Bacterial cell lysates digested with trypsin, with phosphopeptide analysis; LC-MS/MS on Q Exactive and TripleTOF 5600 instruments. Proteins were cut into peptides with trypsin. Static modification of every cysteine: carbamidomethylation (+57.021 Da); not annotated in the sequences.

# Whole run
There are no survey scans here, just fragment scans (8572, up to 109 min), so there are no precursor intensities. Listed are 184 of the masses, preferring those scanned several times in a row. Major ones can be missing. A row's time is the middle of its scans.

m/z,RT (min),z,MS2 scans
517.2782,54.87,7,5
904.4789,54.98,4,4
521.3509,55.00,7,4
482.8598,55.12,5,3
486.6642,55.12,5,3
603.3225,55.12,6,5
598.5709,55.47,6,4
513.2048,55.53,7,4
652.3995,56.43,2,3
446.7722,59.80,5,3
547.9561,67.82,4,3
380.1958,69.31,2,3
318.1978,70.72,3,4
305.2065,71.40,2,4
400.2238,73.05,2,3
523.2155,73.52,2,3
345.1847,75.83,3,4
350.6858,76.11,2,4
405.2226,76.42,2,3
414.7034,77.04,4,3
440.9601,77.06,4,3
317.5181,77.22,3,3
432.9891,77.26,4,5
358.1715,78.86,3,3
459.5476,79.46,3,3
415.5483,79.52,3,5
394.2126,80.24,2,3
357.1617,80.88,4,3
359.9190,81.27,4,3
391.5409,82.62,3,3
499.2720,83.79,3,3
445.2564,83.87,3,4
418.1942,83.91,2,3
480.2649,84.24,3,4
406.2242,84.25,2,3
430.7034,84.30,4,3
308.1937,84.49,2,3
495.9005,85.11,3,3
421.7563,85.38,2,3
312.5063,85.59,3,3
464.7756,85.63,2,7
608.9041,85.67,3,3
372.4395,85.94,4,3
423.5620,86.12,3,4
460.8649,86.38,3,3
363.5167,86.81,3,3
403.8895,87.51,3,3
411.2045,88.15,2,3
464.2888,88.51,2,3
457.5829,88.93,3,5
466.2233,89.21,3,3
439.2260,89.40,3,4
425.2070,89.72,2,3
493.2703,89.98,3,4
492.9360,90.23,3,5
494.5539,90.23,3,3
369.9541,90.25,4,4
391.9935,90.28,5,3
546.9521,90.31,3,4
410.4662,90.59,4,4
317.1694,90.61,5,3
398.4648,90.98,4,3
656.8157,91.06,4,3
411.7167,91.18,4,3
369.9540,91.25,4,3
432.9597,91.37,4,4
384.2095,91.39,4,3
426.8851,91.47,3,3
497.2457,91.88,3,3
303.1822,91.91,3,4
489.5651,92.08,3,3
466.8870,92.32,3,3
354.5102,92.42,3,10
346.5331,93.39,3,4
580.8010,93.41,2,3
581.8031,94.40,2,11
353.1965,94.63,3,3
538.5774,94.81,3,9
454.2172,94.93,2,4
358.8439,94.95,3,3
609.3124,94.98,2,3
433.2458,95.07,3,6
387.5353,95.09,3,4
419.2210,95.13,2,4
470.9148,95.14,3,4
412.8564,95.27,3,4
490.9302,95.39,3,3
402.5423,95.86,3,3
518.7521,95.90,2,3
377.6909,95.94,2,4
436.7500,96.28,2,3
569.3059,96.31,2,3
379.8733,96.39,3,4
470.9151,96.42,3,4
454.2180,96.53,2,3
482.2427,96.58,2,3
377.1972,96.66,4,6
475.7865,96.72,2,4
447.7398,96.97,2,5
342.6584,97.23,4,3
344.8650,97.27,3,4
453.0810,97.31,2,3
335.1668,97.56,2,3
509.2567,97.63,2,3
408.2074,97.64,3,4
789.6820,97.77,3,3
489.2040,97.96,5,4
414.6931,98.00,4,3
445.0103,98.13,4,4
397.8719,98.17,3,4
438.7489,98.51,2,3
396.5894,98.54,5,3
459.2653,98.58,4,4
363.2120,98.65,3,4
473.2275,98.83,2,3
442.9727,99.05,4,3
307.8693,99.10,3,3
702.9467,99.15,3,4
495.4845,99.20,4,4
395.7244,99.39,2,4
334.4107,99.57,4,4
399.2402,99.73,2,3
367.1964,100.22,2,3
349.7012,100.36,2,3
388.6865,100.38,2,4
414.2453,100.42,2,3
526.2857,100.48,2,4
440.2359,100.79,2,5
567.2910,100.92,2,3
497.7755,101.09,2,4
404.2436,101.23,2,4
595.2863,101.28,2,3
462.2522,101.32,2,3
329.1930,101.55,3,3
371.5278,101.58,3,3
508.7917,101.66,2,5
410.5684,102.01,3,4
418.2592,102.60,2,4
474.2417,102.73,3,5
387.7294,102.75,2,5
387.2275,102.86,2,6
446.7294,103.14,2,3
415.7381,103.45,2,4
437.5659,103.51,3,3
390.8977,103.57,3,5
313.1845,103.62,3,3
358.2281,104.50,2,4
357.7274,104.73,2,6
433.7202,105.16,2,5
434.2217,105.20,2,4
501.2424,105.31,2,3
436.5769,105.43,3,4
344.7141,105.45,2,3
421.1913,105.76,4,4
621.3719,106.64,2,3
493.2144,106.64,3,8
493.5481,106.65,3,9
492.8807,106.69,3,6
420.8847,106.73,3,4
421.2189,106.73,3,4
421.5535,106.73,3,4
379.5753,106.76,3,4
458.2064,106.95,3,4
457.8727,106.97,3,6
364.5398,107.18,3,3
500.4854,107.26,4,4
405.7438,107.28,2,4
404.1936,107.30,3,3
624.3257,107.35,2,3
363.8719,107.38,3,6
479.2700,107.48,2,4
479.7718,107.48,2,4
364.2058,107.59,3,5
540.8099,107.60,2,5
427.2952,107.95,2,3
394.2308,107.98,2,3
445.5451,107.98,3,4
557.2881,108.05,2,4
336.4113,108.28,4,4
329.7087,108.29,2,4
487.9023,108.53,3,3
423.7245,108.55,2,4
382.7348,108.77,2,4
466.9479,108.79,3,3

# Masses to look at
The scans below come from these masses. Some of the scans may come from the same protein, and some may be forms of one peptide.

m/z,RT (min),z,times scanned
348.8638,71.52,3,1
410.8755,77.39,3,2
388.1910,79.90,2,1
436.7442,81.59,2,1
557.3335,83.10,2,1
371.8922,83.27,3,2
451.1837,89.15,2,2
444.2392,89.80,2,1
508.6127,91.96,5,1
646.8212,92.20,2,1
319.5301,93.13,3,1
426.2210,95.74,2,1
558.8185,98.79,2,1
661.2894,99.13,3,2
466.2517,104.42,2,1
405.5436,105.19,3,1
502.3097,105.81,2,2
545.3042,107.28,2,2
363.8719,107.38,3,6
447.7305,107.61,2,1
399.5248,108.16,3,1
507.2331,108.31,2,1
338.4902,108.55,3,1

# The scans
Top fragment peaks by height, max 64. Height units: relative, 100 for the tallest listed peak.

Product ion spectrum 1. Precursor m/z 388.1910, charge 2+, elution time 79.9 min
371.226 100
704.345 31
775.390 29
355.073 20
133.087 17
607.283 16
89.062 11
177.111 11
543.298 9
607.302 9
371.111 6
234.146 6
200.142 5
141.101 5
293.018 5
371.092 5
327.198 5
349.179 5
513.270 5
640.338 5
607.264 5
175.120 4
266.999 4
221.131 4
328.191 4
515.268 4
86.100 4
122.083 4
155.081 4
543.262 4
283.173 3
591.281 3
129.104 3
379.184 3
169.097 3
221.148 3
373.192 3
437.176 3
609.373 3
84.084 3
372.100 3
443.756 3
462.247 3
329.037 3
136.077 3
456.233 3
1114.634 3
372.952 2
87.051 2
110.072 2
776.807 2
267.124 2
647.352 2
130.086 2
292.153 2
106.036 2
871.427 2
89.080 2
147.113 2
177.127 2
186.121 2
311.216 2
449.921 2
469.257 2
Possible sequences:
1. APGIM[+15.9949]DR | 0.90
Peak annotations:
175.120,y1
437.176,y3
607.283,y5
704.345,y6
169.097,b2
267.124,y4-17(2+)
640.338,y6-64
141.101,a2
379.184,prec-18(2+)

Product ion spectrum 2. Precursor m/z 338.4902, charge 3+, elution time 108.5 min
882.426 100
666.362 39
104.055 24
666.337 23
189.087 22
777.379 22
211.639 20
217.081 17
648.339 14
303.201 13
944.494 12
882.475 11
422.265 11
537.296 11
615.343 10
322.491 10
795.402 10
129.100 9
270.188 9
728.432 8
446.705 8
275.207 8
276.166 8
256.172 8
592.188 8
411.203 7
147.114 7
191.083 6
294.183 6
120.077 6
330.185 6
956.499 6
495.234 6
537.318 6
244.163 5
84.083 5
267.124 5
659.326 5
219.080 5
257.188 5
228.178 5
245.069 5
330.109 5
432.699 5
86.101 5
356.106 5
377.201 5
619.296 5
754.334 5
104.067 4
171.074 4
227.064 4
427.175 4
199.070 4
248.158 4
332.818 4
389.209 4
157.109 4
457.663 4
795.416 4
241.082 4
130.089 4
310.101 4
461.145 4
Possible sequences:
1. MSEEDFKK | 0.99
Peak annotations:
147.114,y1
275.207,y2
211.639,y3(2+)
537.296,y4
666.337,y5
795.402,y6
882.426,y7
219.080,b2
592.188,b5
130.089,y1-17
648.339,y5-18
777.379,y6-18
330.109,b3-18
191.083,a2
332.818,prec-17(3+)
189.087,internal SE-28
199.070,internal SE-18
217.081,internal SE
104.055,Imm-M

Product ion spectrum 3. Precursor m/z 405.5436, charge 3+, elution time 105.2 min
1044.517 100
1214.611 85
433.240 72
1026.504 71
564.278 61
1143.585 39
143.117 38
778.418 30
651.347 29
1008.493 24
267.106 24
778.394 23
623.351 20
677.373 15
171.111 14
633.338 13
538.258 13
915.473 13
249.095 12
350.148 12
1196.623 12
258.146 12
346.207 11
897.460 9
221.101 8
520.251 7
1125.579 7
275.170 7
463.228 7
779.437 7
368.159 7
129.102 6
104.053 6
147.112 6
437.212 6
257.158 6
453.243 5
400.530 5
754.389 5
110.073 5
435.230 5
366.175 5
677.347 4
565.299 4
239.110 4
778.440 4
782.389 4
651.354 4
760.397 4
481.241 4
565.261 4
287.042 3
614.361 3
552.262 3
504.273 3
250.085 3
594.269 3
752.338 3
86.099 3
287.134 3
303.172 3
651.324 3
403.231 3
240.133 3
Possible sequences:
1. AVEHTLMSAQK | 0.75
2. another sequence or form | 0.25
Peak annotations:
147.112,y1
275.170,y2
346.207,y3
433.240,y4
564.278,y5
677.373,y6
778.418,y7
915.473,y8
1044.517,y9
1143.585,y10
171.111,b2
437.212,b4
538.258,b5
651.347,b6
782.389,b7
129.102,y1-18
257.158,y2-18
258.146,y2-17
760.397,y7-18
897.460,y8-18
1026.504,y9-18
1125.579,y10-18
520.251,b5-18
633.338,b6-18
143.117,a2
623.351,a6
754.389,a7
1214.611,prec
267.106,internal EH
287.134,internal SAQ
350.148,internal EHT-18
366.175,internal VEH
368.159,internal EHT
481.241,internal EHTL
86.099,Imm-L/I
104.053,Imm-M
110.073,Imm-H

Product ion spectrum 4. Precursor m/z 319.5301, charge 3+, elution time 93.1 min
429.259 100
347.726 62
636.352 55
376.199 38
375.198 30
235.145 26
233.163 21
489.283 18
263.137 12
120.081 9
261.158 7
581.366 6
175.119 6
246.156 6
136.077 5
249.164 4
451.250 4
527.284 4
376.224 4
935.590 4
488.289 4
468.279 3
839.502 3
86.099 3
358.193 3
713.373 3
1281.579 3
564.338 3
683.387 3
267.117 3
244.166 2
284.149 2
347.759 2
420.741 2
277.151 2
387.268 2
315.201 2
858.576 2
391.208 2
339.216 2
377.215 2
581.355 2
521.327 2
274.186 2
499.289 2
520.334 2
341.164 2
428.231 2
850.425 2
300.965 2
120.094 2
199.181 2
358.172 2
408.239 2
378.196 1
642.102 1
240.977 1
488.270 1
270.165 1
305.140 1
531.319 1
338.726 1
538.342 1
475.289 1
Possible sequences:
1. VYLIHRR | 0.99
Peak annotations:
175.119,y1
468.279,y3
581.366,y4
347.726,y5(2+)
429.259,y6(2+)
263.137,b2
376.224,b3
451.250,y3-17
564.338,y4-17
339.216,y5-17(2+)
420.741,y6-17(2+)
235.145,a2
520.334,internal LIHR
86.099,Imm-L/I
136.077,Imm-Y

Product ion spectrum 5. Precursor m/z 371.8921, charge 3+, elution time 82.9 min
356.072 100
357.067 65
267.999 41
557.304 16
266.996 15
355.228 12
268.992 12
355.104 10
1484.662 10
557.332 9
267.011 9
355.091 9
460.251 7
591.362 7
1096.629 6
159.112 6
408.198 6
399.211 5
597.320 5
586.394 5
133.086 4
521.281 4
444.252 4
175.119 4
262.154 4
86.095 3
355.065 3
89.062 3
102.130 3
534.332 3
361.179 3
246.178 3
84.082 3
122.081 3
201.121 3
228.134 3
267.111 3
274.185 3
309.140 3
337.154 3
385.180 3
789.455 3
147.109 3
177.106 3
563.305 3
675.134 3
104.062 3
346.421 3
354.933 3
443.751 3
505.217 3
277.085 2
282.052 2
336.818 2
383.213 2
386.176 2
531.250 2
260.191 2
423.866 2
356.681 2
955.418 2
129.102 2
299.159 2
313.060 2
Possible sequences:
1. KRTHGFLVR | 0.90
Peak annotations:
175.119,y1
274.185,y2
534.332,y4
591.362,y5
262.154,b4(2+)
563.305,b5-17
557.332,prec(2+)
86.095,Imm-L/I

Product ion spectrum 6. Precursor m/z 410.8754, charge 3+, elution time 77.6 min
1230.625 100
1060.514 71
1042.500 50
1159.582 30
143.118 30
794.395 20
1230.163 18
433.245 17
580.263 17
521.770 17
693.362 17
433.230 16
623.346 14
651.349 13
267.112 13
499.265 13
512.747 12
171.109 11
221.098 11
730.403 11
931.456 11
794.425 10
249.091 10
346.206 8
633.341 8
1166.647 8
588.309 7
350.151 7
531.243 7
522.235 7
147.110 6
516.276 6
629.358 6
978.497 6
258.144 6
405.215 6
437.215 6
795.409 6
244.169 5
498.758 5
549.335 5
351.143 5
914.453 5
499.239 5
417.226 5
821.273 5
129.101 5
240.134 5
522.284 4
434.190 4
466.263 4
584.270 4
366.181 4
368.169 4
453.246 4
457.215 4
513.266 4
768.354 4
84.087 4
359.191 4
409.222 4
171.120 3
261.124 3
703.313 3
Possible sequences:
1. AVEHTLM[+15.9949]SAQK | 0.75
2. another sequence or form | 0.25
Peak annotations:
147.110,y1
346.206,y3
433.245,y4
693.362,y6
794.395,y7
931.456,y8
1060.514,y9
1159.582,y10
171.109,b2
437.215,b4
651.349,b6
129.101,y1-18
258.144,y2-17
516.276,y5-64
629.358,y6-64
914.453,y8-17
1042.500,y9-18
522.235,y9-17(2+)
633.341,b6-18
143.118,a2
409.222,a4
1230.625,prec

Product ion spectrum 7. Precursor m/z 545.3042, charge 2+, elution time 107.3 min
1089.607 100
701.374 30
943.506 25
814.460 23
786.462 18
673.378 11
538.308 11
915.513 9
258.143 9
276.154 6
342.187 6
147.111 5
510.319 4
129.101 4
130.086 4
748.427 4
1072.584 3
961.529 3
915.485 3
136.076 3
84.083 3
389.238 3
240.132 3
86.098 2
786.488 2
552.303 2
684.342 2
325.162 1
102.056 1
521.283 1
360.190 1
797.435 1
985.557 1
Possible sequences:
1. NARPVYLEK | 0.99
Peak annotations:
147.111,y1
276.154,y2
389.238,y3
552.303,y4
748.427,y6
342.187,b3
538.308,b5
701.374,b6
814.460,b7
943.506,b8
129.101,y1-18
130.086,y1-17
258.143,y2-18
325.162,b3-17
521.283,b5-17
684.342,b6-17
797.435,b7-17
673.378,a6
786.462,a7
1089.607,prec
360.190,internal PVY
86.098,Imm-L/I
102.056,Imm-E
136.076,Imm-Y

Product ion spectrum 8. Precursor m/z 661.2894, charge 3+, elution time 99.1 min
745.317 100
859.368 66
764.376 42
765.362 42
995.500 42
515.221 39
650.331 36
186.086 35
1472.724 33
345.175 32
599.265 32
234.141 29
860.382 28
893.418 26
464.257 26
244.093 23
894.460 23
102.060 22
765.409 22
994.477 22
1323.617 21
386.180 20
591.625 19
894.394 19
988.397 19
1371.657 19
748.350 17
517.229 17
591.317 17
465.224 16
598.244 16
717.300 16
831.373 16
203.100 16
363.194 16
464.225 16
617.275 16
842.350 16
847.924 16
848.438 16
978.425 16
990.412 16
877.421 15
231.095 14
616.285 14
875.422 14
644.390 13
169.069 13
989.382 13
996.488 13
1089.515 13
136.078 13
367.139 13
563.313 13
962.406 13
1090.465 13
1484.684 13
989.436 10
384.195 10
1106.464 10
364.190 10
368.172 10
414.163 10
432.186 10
Possible sequences:
1. RNDETENETENSVTESK | 0.99
Peak annotations:
234.141,y2
363.194,y3
563.313,y5
650.331,y6
764.376,y7
893.418,y8
994.477,y9
136.078,b2(2+)
386.180,b3
515.221,b4
745.317,b6
859.368,b7
988.397,b8
345.175,y3-18
875.422,y8-18
1106.464,y10-17
368.172,b3-18

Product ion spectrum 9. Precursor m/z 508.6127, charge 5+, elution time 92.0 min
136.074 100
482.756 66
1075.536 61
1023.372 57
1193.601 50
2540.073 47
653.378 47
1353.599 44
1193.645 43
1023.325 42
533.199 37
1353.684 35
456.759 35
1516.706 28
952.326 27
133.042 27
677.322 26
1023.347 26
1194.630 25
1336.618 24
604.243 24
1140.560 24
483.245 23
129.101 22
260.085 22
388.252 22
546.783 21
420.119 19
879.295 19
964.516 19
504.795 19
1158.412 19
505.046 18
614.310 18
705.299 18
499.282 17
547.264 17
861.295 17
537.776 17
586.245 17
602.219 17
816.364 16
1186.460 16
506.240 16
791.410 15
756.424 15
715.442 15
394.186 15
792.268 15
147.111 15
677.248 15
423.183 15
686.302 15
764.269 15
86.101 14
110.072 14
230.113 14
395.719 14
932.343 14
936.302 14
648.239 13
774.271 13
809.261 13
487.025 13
Possible sequences:
1. SGDCKEDCAYCTQSSHHQGAIK | 0.99
Peak annotations:
147.111,y1
388.252,y4
653.378,y6
395.719,y7(2+)
482.756,y9(2+)
546.783,y10(2+)
1193.601,y11
677.322,y12(2+)
1516.706,y13
506.240,y13(3+)
260.085,b3
420.119,b4
677.248,b6
792.268,b7
952.326,b8
1023.347,b9
129.101,y1-18
499.282,y5-17
1075.536,y10-17
537.776,y10-18(2+)
1336.618,y12-17
774.271,b7-18
230.113,internal TQ
394.186,internal HQGA
533.199,internal DCKE
110.072,Imm-H
133.042,Imm-C(cam)
136.074,Imm-Y

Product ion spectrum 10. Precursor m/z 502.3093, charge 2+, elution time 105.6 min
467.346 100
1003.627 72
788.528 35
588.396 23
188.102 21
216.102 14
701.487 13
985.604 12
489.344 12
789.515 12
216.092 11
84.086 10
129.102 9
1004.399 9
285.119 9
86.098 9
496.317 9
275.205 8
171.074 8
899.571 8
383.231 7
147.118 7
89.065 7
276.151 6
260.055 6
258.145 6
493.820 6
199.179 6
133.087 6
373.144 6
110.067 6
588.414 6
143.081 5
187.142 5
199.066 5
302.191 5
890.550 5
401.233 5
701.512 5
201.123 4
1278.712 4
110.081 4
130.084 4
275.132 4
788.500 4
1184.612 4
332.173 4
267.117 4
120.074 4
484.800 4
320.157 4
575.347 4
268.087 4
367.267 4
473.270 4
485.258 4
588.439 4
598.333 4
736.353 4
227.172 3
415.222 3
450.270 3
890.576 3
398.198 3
Possible sequences:
1. NTSIVTIKK | 0.99
Peak annotations:
275.205,y2
489.344,y4
588.414,y5
701.487,y6
788.528,y7
216.102,b2
129.102,y1-18
130.084,y1-17
285.119,b3-18
398.198,b4-18
598.333,b6-18
188.102,a2
275.132,a3
1003.627,prec
86.098,Imm-L/I

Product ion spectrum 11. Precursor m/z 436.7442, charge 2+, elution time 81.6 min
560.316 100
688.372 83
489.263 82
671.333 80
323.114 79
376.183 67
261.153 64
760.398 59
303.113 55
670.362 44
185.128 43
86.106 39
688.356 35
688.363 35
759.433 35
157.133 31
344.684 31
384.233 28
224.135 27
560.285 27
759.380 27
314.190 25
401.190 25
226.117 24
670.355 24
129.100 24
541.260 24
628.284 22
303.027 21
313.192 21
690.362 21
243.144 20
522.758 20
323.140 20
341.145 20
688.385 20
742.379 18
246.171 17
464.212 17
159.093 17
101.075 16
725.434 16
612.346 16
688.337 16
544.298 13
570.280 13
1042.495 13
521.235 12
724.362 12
Possible sequences:
1. LAQAIDNK | 0.98
Peak annotations:
261.153,y2
376.183,y3
489.263,y4
688.363,y6
344.684,y6(2+)
185.128,b2
313.192,b3
612.346,b6
243.144,y2-18
670.355,y6-18
671.333,y6-17
742.379,y7-17
157.133,a2

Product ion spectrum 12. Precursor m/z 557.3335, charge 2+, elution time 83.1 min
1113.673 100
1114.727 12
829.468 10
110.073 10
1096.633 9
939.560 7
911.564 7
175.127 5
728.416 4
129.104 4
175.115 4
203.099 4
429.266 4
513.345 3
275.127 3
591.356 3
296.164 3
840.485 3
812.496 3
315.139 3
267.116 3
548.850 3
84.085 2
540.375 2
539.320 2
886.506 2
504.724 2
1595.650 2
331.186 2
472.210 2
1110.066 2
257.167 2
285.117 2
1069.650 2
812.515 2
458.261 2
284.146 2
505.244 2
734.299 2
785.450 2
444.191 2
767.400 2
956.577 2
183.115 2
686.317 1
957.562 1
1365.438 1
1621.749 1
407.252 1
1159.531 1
Possible sequences:
1. KRTHGFLVR | 0.90
Peak annotations:
591.356,y5
728.416,y6
829.468,y7
840.485,b7
939.560,b8
110.073,Imm-H

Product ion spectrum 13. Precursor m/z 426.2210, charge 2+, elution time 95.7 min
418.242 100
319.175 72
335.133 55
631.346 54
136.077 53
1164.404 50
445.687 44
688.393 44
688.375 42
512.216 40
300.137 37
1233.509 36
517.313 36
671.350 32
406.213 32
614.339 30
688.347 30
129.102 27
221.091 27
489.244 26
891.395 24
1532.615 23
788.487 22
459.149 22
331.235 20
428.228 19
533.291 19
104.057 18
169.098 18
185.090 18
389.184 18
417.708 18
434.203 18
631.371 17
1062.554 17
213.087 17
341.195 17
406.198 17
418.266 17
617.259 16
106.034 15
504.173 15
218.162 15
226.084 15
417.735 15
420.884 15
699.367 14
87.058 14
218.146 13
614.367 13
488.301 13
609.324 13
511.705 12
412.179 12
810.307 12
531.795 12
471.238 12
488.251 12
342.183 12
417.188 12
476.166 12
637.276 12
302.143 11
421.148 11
Possible sequences:
1. YGNVVGSR | 0.99
Peak annotations:
319.175,y3
418.242,y4
517.313,y5
631.346,y6
688.375,y7
221.091,b2
335.133,b3
434.203,b4
302.143,y3-17
671.350,y7-17
417.708,prec-17(2+)
136.077,Imm-Y

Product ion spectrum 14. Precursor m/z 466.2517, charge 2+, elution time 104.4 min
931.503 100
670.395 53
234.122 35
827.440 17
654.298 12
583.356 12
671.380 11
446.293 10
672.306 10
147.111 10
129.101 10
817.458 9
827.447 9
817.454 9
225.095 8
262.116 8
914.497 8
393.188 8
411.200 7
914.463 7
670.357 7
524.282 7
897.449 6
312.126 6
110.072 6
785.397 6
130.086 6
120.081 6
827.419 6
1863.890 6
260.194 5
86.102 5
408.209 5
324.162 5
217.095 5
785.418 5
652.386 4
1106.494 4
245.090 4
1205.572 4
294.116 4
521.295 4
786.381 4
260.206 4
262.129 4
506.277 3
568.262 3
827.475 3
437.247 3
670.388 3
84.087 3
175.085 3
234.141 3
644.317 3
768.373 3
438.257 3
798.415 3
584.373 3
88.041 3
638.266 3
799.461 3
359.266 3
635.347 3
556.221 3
Possible sequences:
1. NFSHSVIK | 0.99
Peak annotations:
147.111,y1
260.194,y2
359.266,y3
446.293,y4
583.356,y5
670.388,y6
817.458,y7
262.116,b2
672.306,b6
785.397,b7
129.101,y1-18
130.086,y1-17
652.386,y6-18
799.461,y7-18
245.090,b2-17
556.221,b5-17
654.298,b6-18
768.373,b7-17
234.122,a2
644.317,a6
931.503,prec
411.200,internal SHSV
437.247,internal HSVI
110.072,Imm-H
120.081,Imm-F

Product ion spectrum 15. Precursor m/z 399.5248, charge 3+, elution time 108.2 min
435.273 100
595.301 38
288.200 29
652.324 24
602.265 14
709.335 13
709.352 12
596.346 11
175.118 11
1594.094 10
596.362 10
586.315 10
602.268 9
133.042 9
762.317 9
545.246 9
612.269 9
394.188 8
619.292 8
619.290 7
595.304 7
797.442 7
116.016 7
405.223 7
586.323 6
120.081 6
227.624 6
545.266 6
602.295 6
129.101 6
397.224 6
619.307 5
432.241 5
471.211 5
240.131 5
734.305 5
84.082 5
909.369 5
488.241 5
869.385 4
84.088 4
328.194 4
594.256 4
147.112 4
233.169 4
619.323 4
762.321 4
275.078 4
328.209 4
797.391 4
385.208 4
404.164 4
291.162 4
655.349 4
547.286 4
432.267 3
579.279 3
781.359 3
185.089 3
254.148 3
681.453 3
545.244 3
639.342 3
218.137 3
Possible sequences:
1. KQACGGCFIR | 0.99
Peak annotations:
175.118,y1
288.200,y2
435.273,y3
218.137,y3(2+)
595.301,y4
652.324,y5
709.352,y6
869.385,y7
328.194,b3
545.246,b5
602.268,b6
762.317,b7
909.369,b8
240.131,b2-17
120.081,b2-18(2+)
471.211,b4-17
734.305,a7
275.078,internal CGG
84.082,Imm-K-17
133.042,Imm-C(cam)

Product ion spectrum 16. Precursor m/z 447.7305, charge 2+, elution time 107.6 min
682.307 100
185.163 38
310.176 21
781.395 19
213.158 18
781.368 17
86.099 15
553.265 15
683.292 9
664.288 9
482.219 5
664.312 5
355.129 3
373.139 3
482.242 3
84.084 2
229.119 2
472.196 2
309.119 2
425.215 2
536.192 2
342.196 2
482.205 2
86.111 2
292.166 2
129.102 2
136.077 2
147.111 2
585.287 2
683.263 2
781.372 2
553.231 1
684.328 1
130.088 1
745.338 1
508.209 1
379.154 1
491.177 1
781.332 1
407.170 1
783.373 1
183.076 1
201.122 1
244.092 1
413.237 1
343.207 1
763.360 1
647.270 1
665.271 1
Possible sequences:
1. IVEAGDYK | 0.99
Peak annotations:
147.111,y1
310.176,y2
482.219,y4
553.265,y5
682.307,y6
781.372,y7
213.158,b2
342.196,b3
413.237,b4
585.287,b6
129.102,y1-18
130.088,y1-17
292.166,y2-18
664.288,y6-18
665.271,y6-17
763.360,y7-18
185.163,a2
201.122,internal VE-28
229.119,internal VE
244.092,internal AGD
86.099,Imm-L/I
136.077,Imm-Y

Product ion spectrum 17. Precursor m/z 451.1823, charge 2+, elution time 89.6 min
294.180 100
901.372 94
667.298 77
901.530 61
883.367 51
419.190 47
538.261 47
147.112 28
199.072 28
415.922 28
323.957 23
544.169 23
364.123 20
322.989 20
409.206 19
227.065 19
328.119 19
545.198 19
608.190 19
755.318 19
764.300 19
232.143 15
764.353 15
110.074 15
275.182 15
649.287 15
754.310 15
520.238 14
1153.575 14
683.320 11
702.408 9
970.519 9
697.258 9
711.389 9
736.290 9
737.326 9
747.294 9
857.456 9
Possible sequences:
1. M[+15.9949]SEEDFK | 0.99
Peak annotations:
147.112,y1
294.180,y2
409.206,y3
538.261,y4
667.298,y5
364.123,b3
608.190,b5
520.238,y4-18
649.287,y5-18
419.190,prec-64(2+)

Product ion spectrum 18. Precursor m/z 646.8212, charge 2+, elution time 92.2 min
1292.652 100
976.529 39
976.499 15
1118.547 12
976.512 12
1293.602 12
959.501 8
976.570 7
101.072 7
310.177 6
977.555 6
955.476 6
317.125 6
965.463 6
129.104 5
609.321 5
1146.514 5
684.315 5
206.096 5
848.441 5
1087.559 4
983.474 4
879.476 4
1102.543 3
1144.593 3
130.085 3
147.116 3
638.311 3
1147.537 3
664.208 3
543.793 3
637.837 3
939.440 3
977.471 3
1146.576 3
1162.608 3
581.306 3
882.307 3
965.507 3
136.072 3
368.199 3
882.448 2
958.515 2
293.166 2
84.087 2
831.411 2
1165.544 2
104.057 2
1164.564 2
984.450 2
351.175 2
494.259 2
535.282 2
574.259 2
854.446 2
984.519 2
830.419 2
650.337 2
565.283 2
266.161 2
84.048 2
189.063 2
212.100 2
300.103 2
Possible sequences:
1. MGQPNRPTTYK | 0.99
Peak annotations:
310.177,y2
609.321,y5
879.476,y7
976.529,y8
581.306,y10(2+)
317.125,b3
684.315,b6
983.474,b9
1146.514,b10
130.085,y1-17
494.259,y4-18
958.515,y8-18
959.501,y8-17
1087.559,y9-17
543.793,y9-18(2+)
1144.593,y10-17
300.103,b3-17
965.463,b9-18
955.476,a9
1118.547,a10
638.311,prec-17(2+)
101.072,Imm-Q

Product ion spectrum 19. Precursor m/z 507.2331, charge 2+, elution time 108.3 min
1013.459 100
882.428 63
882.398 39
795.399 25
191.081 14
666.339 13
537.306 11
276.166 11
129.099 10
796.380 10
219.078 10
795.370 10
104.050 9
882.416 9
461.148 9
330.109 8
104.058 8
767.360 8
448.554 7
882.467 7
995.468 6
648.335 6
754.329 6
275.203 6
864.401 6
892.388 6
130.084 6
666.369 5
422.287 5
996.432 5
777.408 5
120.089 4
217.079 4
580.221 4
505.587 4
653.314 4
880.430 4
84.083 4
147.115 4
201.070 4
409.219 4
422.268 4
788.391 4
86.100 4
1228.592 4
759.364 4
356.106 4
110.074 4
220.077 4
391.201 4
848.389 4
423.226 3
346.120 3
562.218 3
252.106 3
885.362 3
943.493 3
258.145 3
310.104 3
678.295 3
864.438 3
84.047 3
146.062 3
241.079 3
The same neutral mass as scan 2, in a different charge state and at about the same time. Shared peaks include that scan's b2, y1, y2, y4, y5, y6 and y7.
Possible sequences:
1. MSEEDFKK | 0.99
Peak annotations:
147.115,y1
275.203,y2
422.268,y3
537.306,y4
666.339,y5
795.399,y6
882.416,y7
219.078,b2
130.084,y1-17
648.335,y5-18
864.401,y7-18
201.070,b2-18
330.109,b3-18
191.081,a2
1013.459,prec
346.120,internal SEE
461.148,internal SEED
104.050,Imm-M

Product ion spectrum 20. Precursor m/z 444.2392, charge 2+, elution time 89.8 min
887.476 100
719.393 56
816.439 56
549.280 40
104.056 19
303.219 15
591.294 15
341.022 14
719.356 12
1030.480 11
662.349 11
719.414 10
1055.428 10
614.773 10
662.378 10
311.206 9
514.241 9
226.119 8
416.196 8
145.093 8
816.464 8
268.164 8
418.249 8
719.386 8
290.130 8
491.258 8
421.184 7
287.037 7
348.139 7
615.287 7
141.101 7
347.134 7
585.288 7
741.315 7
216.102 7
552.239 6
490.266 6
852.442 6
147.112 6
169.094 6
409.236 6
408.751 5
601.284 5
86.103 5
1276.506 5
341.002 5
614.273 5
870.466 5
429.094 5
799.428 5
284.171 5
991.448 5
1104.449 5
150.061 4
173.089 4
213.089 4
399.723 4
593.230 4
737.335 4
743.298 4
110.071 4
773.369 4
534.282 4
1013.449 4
Relative to scan 1, the neutral mass is about 112.10 Da heavier. Shifted by that mass: scan 1's y3 to 549.280 (y4 here), y5 to 719.386 (y6 here), y6 to 816.439 (y7 here).
Possible sequences:
1. APGIMDRK | 0.99
Peak annotations:
147.112,y1
303.219,y2
418.249,y3
549.280,y4
662.378,y5
719.386,y6
816.439,y7
226.119,b3
799.428,y7-17
399.723,y7-18(2+)
141.101,a2
887.476,prec
268.164,internal PGI

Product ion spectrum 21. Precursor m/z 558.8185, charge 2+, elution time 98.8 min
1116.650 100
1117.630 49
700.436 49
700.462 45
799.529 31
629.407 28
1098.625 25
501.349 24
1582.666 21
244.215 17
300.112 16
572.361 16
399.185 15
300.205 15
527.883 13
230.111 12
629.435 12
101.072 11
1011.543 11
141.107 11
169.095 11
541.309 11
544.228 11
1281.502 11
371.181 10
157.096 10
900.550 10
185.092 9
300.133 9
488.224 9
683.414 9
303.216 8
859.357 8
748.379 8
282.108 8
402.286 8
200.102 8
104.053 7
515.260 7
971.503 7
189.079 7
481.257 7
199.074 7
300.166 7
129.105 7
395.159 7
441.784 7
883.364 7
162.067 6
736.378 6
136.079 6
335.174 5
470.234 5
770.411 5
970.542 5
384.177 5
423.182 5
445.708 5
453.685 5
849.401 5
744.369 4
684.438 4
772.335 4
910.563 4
Possible sequences:
1. ESTVAQVVRK | 0.99
Peak annotations:
303.216,y2
402.286,y3
501.349,y4
629.407,y5
700.436,y6
799.529,y7
900.550,y8
970.542,b9
683.414,y6-17
441.784,y8-18(2+)
199.074,b2-18
399.185,b4-18
101.072,Imm-Q

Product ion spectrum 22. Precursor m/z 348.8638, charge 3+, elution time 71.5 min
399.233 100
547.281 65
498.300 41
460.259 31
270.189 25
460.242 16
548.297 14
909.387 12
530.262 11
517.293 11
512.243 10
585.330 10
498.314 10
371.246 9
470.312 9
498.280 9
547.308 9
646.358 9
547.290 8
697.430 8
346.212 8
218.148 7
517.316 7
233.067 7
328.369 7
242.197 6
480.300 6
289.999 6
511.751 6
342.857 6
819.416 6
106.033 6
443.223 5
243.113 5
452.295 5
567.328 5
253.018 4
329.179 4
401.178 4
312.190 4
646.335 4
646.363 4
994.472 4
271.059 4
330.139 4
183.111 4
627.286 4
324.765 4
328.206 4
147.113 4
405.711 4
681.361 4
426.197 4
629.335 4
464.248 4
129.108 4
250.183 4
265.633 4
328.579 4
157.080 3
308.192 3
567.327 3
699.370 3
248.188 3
Possible sequences:
1. RLEVSNQAK | 0.99
Peak annotations:
147.113,y1
218.148,y2
346.212,y3
460.259,y4
547.281,y5
646.358,y6
270.189,b2
399.233,b3
498.300,b4
585.330,b5
699.370,b6
329.179,y3-17
443.223,y4-17
530.262,y5-17
265.633,y5-17(2+)
629.335,y6-17
480.300,b4-18
567.327,b5-18
681.361,b6-18
405.711,b7-17(2+)
242.197,a2
371.246,a3
342.857,prec-18(3+)
330.139,internal SNQ
401.178,internal SNQA

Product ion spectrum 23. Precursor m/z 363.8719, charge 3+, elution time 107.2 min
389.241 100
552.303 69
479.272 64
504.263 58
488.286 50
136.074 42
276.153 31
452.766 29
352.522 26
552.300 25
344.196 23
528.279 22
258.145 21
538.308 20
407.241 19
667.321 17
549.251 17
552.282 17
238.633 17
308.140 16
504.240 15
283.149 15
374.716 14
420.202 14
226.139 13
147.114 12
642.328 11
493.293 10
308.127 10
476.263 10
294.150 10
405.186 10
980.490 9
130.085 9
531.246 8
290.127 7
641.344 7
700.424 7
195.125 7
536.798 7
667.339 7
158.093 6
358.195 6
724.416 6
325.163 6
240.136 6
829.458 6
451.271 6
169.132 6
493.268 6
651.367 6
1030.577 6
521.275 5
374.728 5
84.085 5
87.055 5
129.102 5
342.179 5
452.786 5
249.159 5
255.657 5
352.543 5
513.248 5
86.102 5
Same neutral mass as scan 7, at another charge and at about the same time. The peaks in common include scan 7's b5, y1, y2, y3 and y4.
Possible sequences:
1. NARPVYLEK | 0.99
Peak annotations:
147.114,y1
276.153,y2
389.241,y3
195.125,y3(2+)
552.303,y4
651.367,y5
374.716,y6(2+)
452.766,y7(2+)
488.286,y8(2+)
538.308,b5
129.102,y1-18
130.085,y1-17
258.145,y2-18
479.272,y8-18(2+)
325.163,b3-17
521.275,b5-17
342.179,b6-18(2+)
87.055,a1
158.093,a2
358.195,prec-17(3+)
136.074,Imm-Y

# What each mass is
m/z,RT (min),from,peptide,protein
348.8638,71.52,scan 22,RLEVSNQAK,ribA
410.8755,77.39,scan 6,AVEHTLM[+15.9949]SAQK (uncertain),-
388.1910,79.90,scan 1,APGIM[+15.9949]DR,atpA
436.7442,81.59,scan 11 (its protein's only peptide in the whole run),LAQAIDNK,a variant or close relative of Phospho-2-dehydro-3-deoxyheptonate aldolase (A0AAC8SAC6) (rests on one peptide)
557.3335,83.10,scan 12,KRTHGFLVR,rpmH
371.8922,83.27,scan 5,KRTHGFLVR,rpmH
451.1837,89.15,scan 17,M[+15.9949]SEEDFK,DUF1104 domain-containing protein (A0AAD1DAZ3)
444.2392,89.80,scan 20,APGIMDRK,atpA
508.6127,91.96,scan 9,SGDCKEDCAYCTQSSHHQGAIK,bioB
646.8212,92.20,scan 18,MGQPNRPTTYK,Pyridine nucleotide-disulfide oxidoreductase (A0AB36KC76)
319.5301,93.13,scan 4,VYLIHRR,trxB
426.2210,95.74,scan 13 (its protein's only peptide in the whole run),YGNVVGSR,pseB (rests on one peptide)
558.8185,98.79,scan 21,ESTVAQVVRK,atpA
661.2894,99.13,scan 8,RNDETENETENSVTESK,infB
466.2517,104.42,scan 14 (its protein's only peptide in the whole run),NFSHSVIK,a variant or close relative of 4-(cytidine 5'-diphospho)-2-C-methyl-D-erythritol kinase (A0A7K1NZP8) (rests on one peptide)
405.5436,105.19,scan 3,AVEHTLMSAQK (uncertain),-
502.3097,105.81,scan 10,NTSIVTIKK,C4-type zinc ribbon domain-containing protein (A0ABD7CCL2)
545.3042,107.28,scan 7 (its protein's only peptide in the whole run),NARPVYLEK,sodB (rests on one peptide)
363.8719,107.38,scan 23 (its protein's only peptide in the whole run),NARPVYLEK,sodB (rests on one peptide)
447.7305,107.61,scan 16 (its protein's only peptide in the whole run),IVEAGDYK,a variant or close relative of Chlorohydrolase (A0AB73SEJ7) (rests on one peptide)
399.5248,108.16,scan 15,KQACGGCFIR,C4-type zinc ribbon domain-containing protein (A0ABD7CCL2)
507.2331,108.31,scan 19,MSEEDFKK,DUF1104 domain-containing protein (A0AAD1DAZ3)
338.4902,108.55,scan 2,MSEEDFKK,DUF1104 domain-containing protein (A0AAD1DAZ3)

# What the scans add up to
- Scans 1, 20 and 21: 3 peptides of ATP synthase subunit alpha (atpA, P55987). These scans cover residues 134-141 and 203-212 of its 503 residues.
- Scans 2, 17 and 19: 2 peptides of DUF1104 domain-containing protein (HPATCC43504_00918, A0AAD1DAZ3). These scans cover residues 80-87 of its 140 residues.
- Scans 10 and 15: 2 peptides of C4-type zinc ribbon domain-containing protein (HGK51_04675, A0ABD7CCL2). These scans cover residues 188-205 of its 258 residues.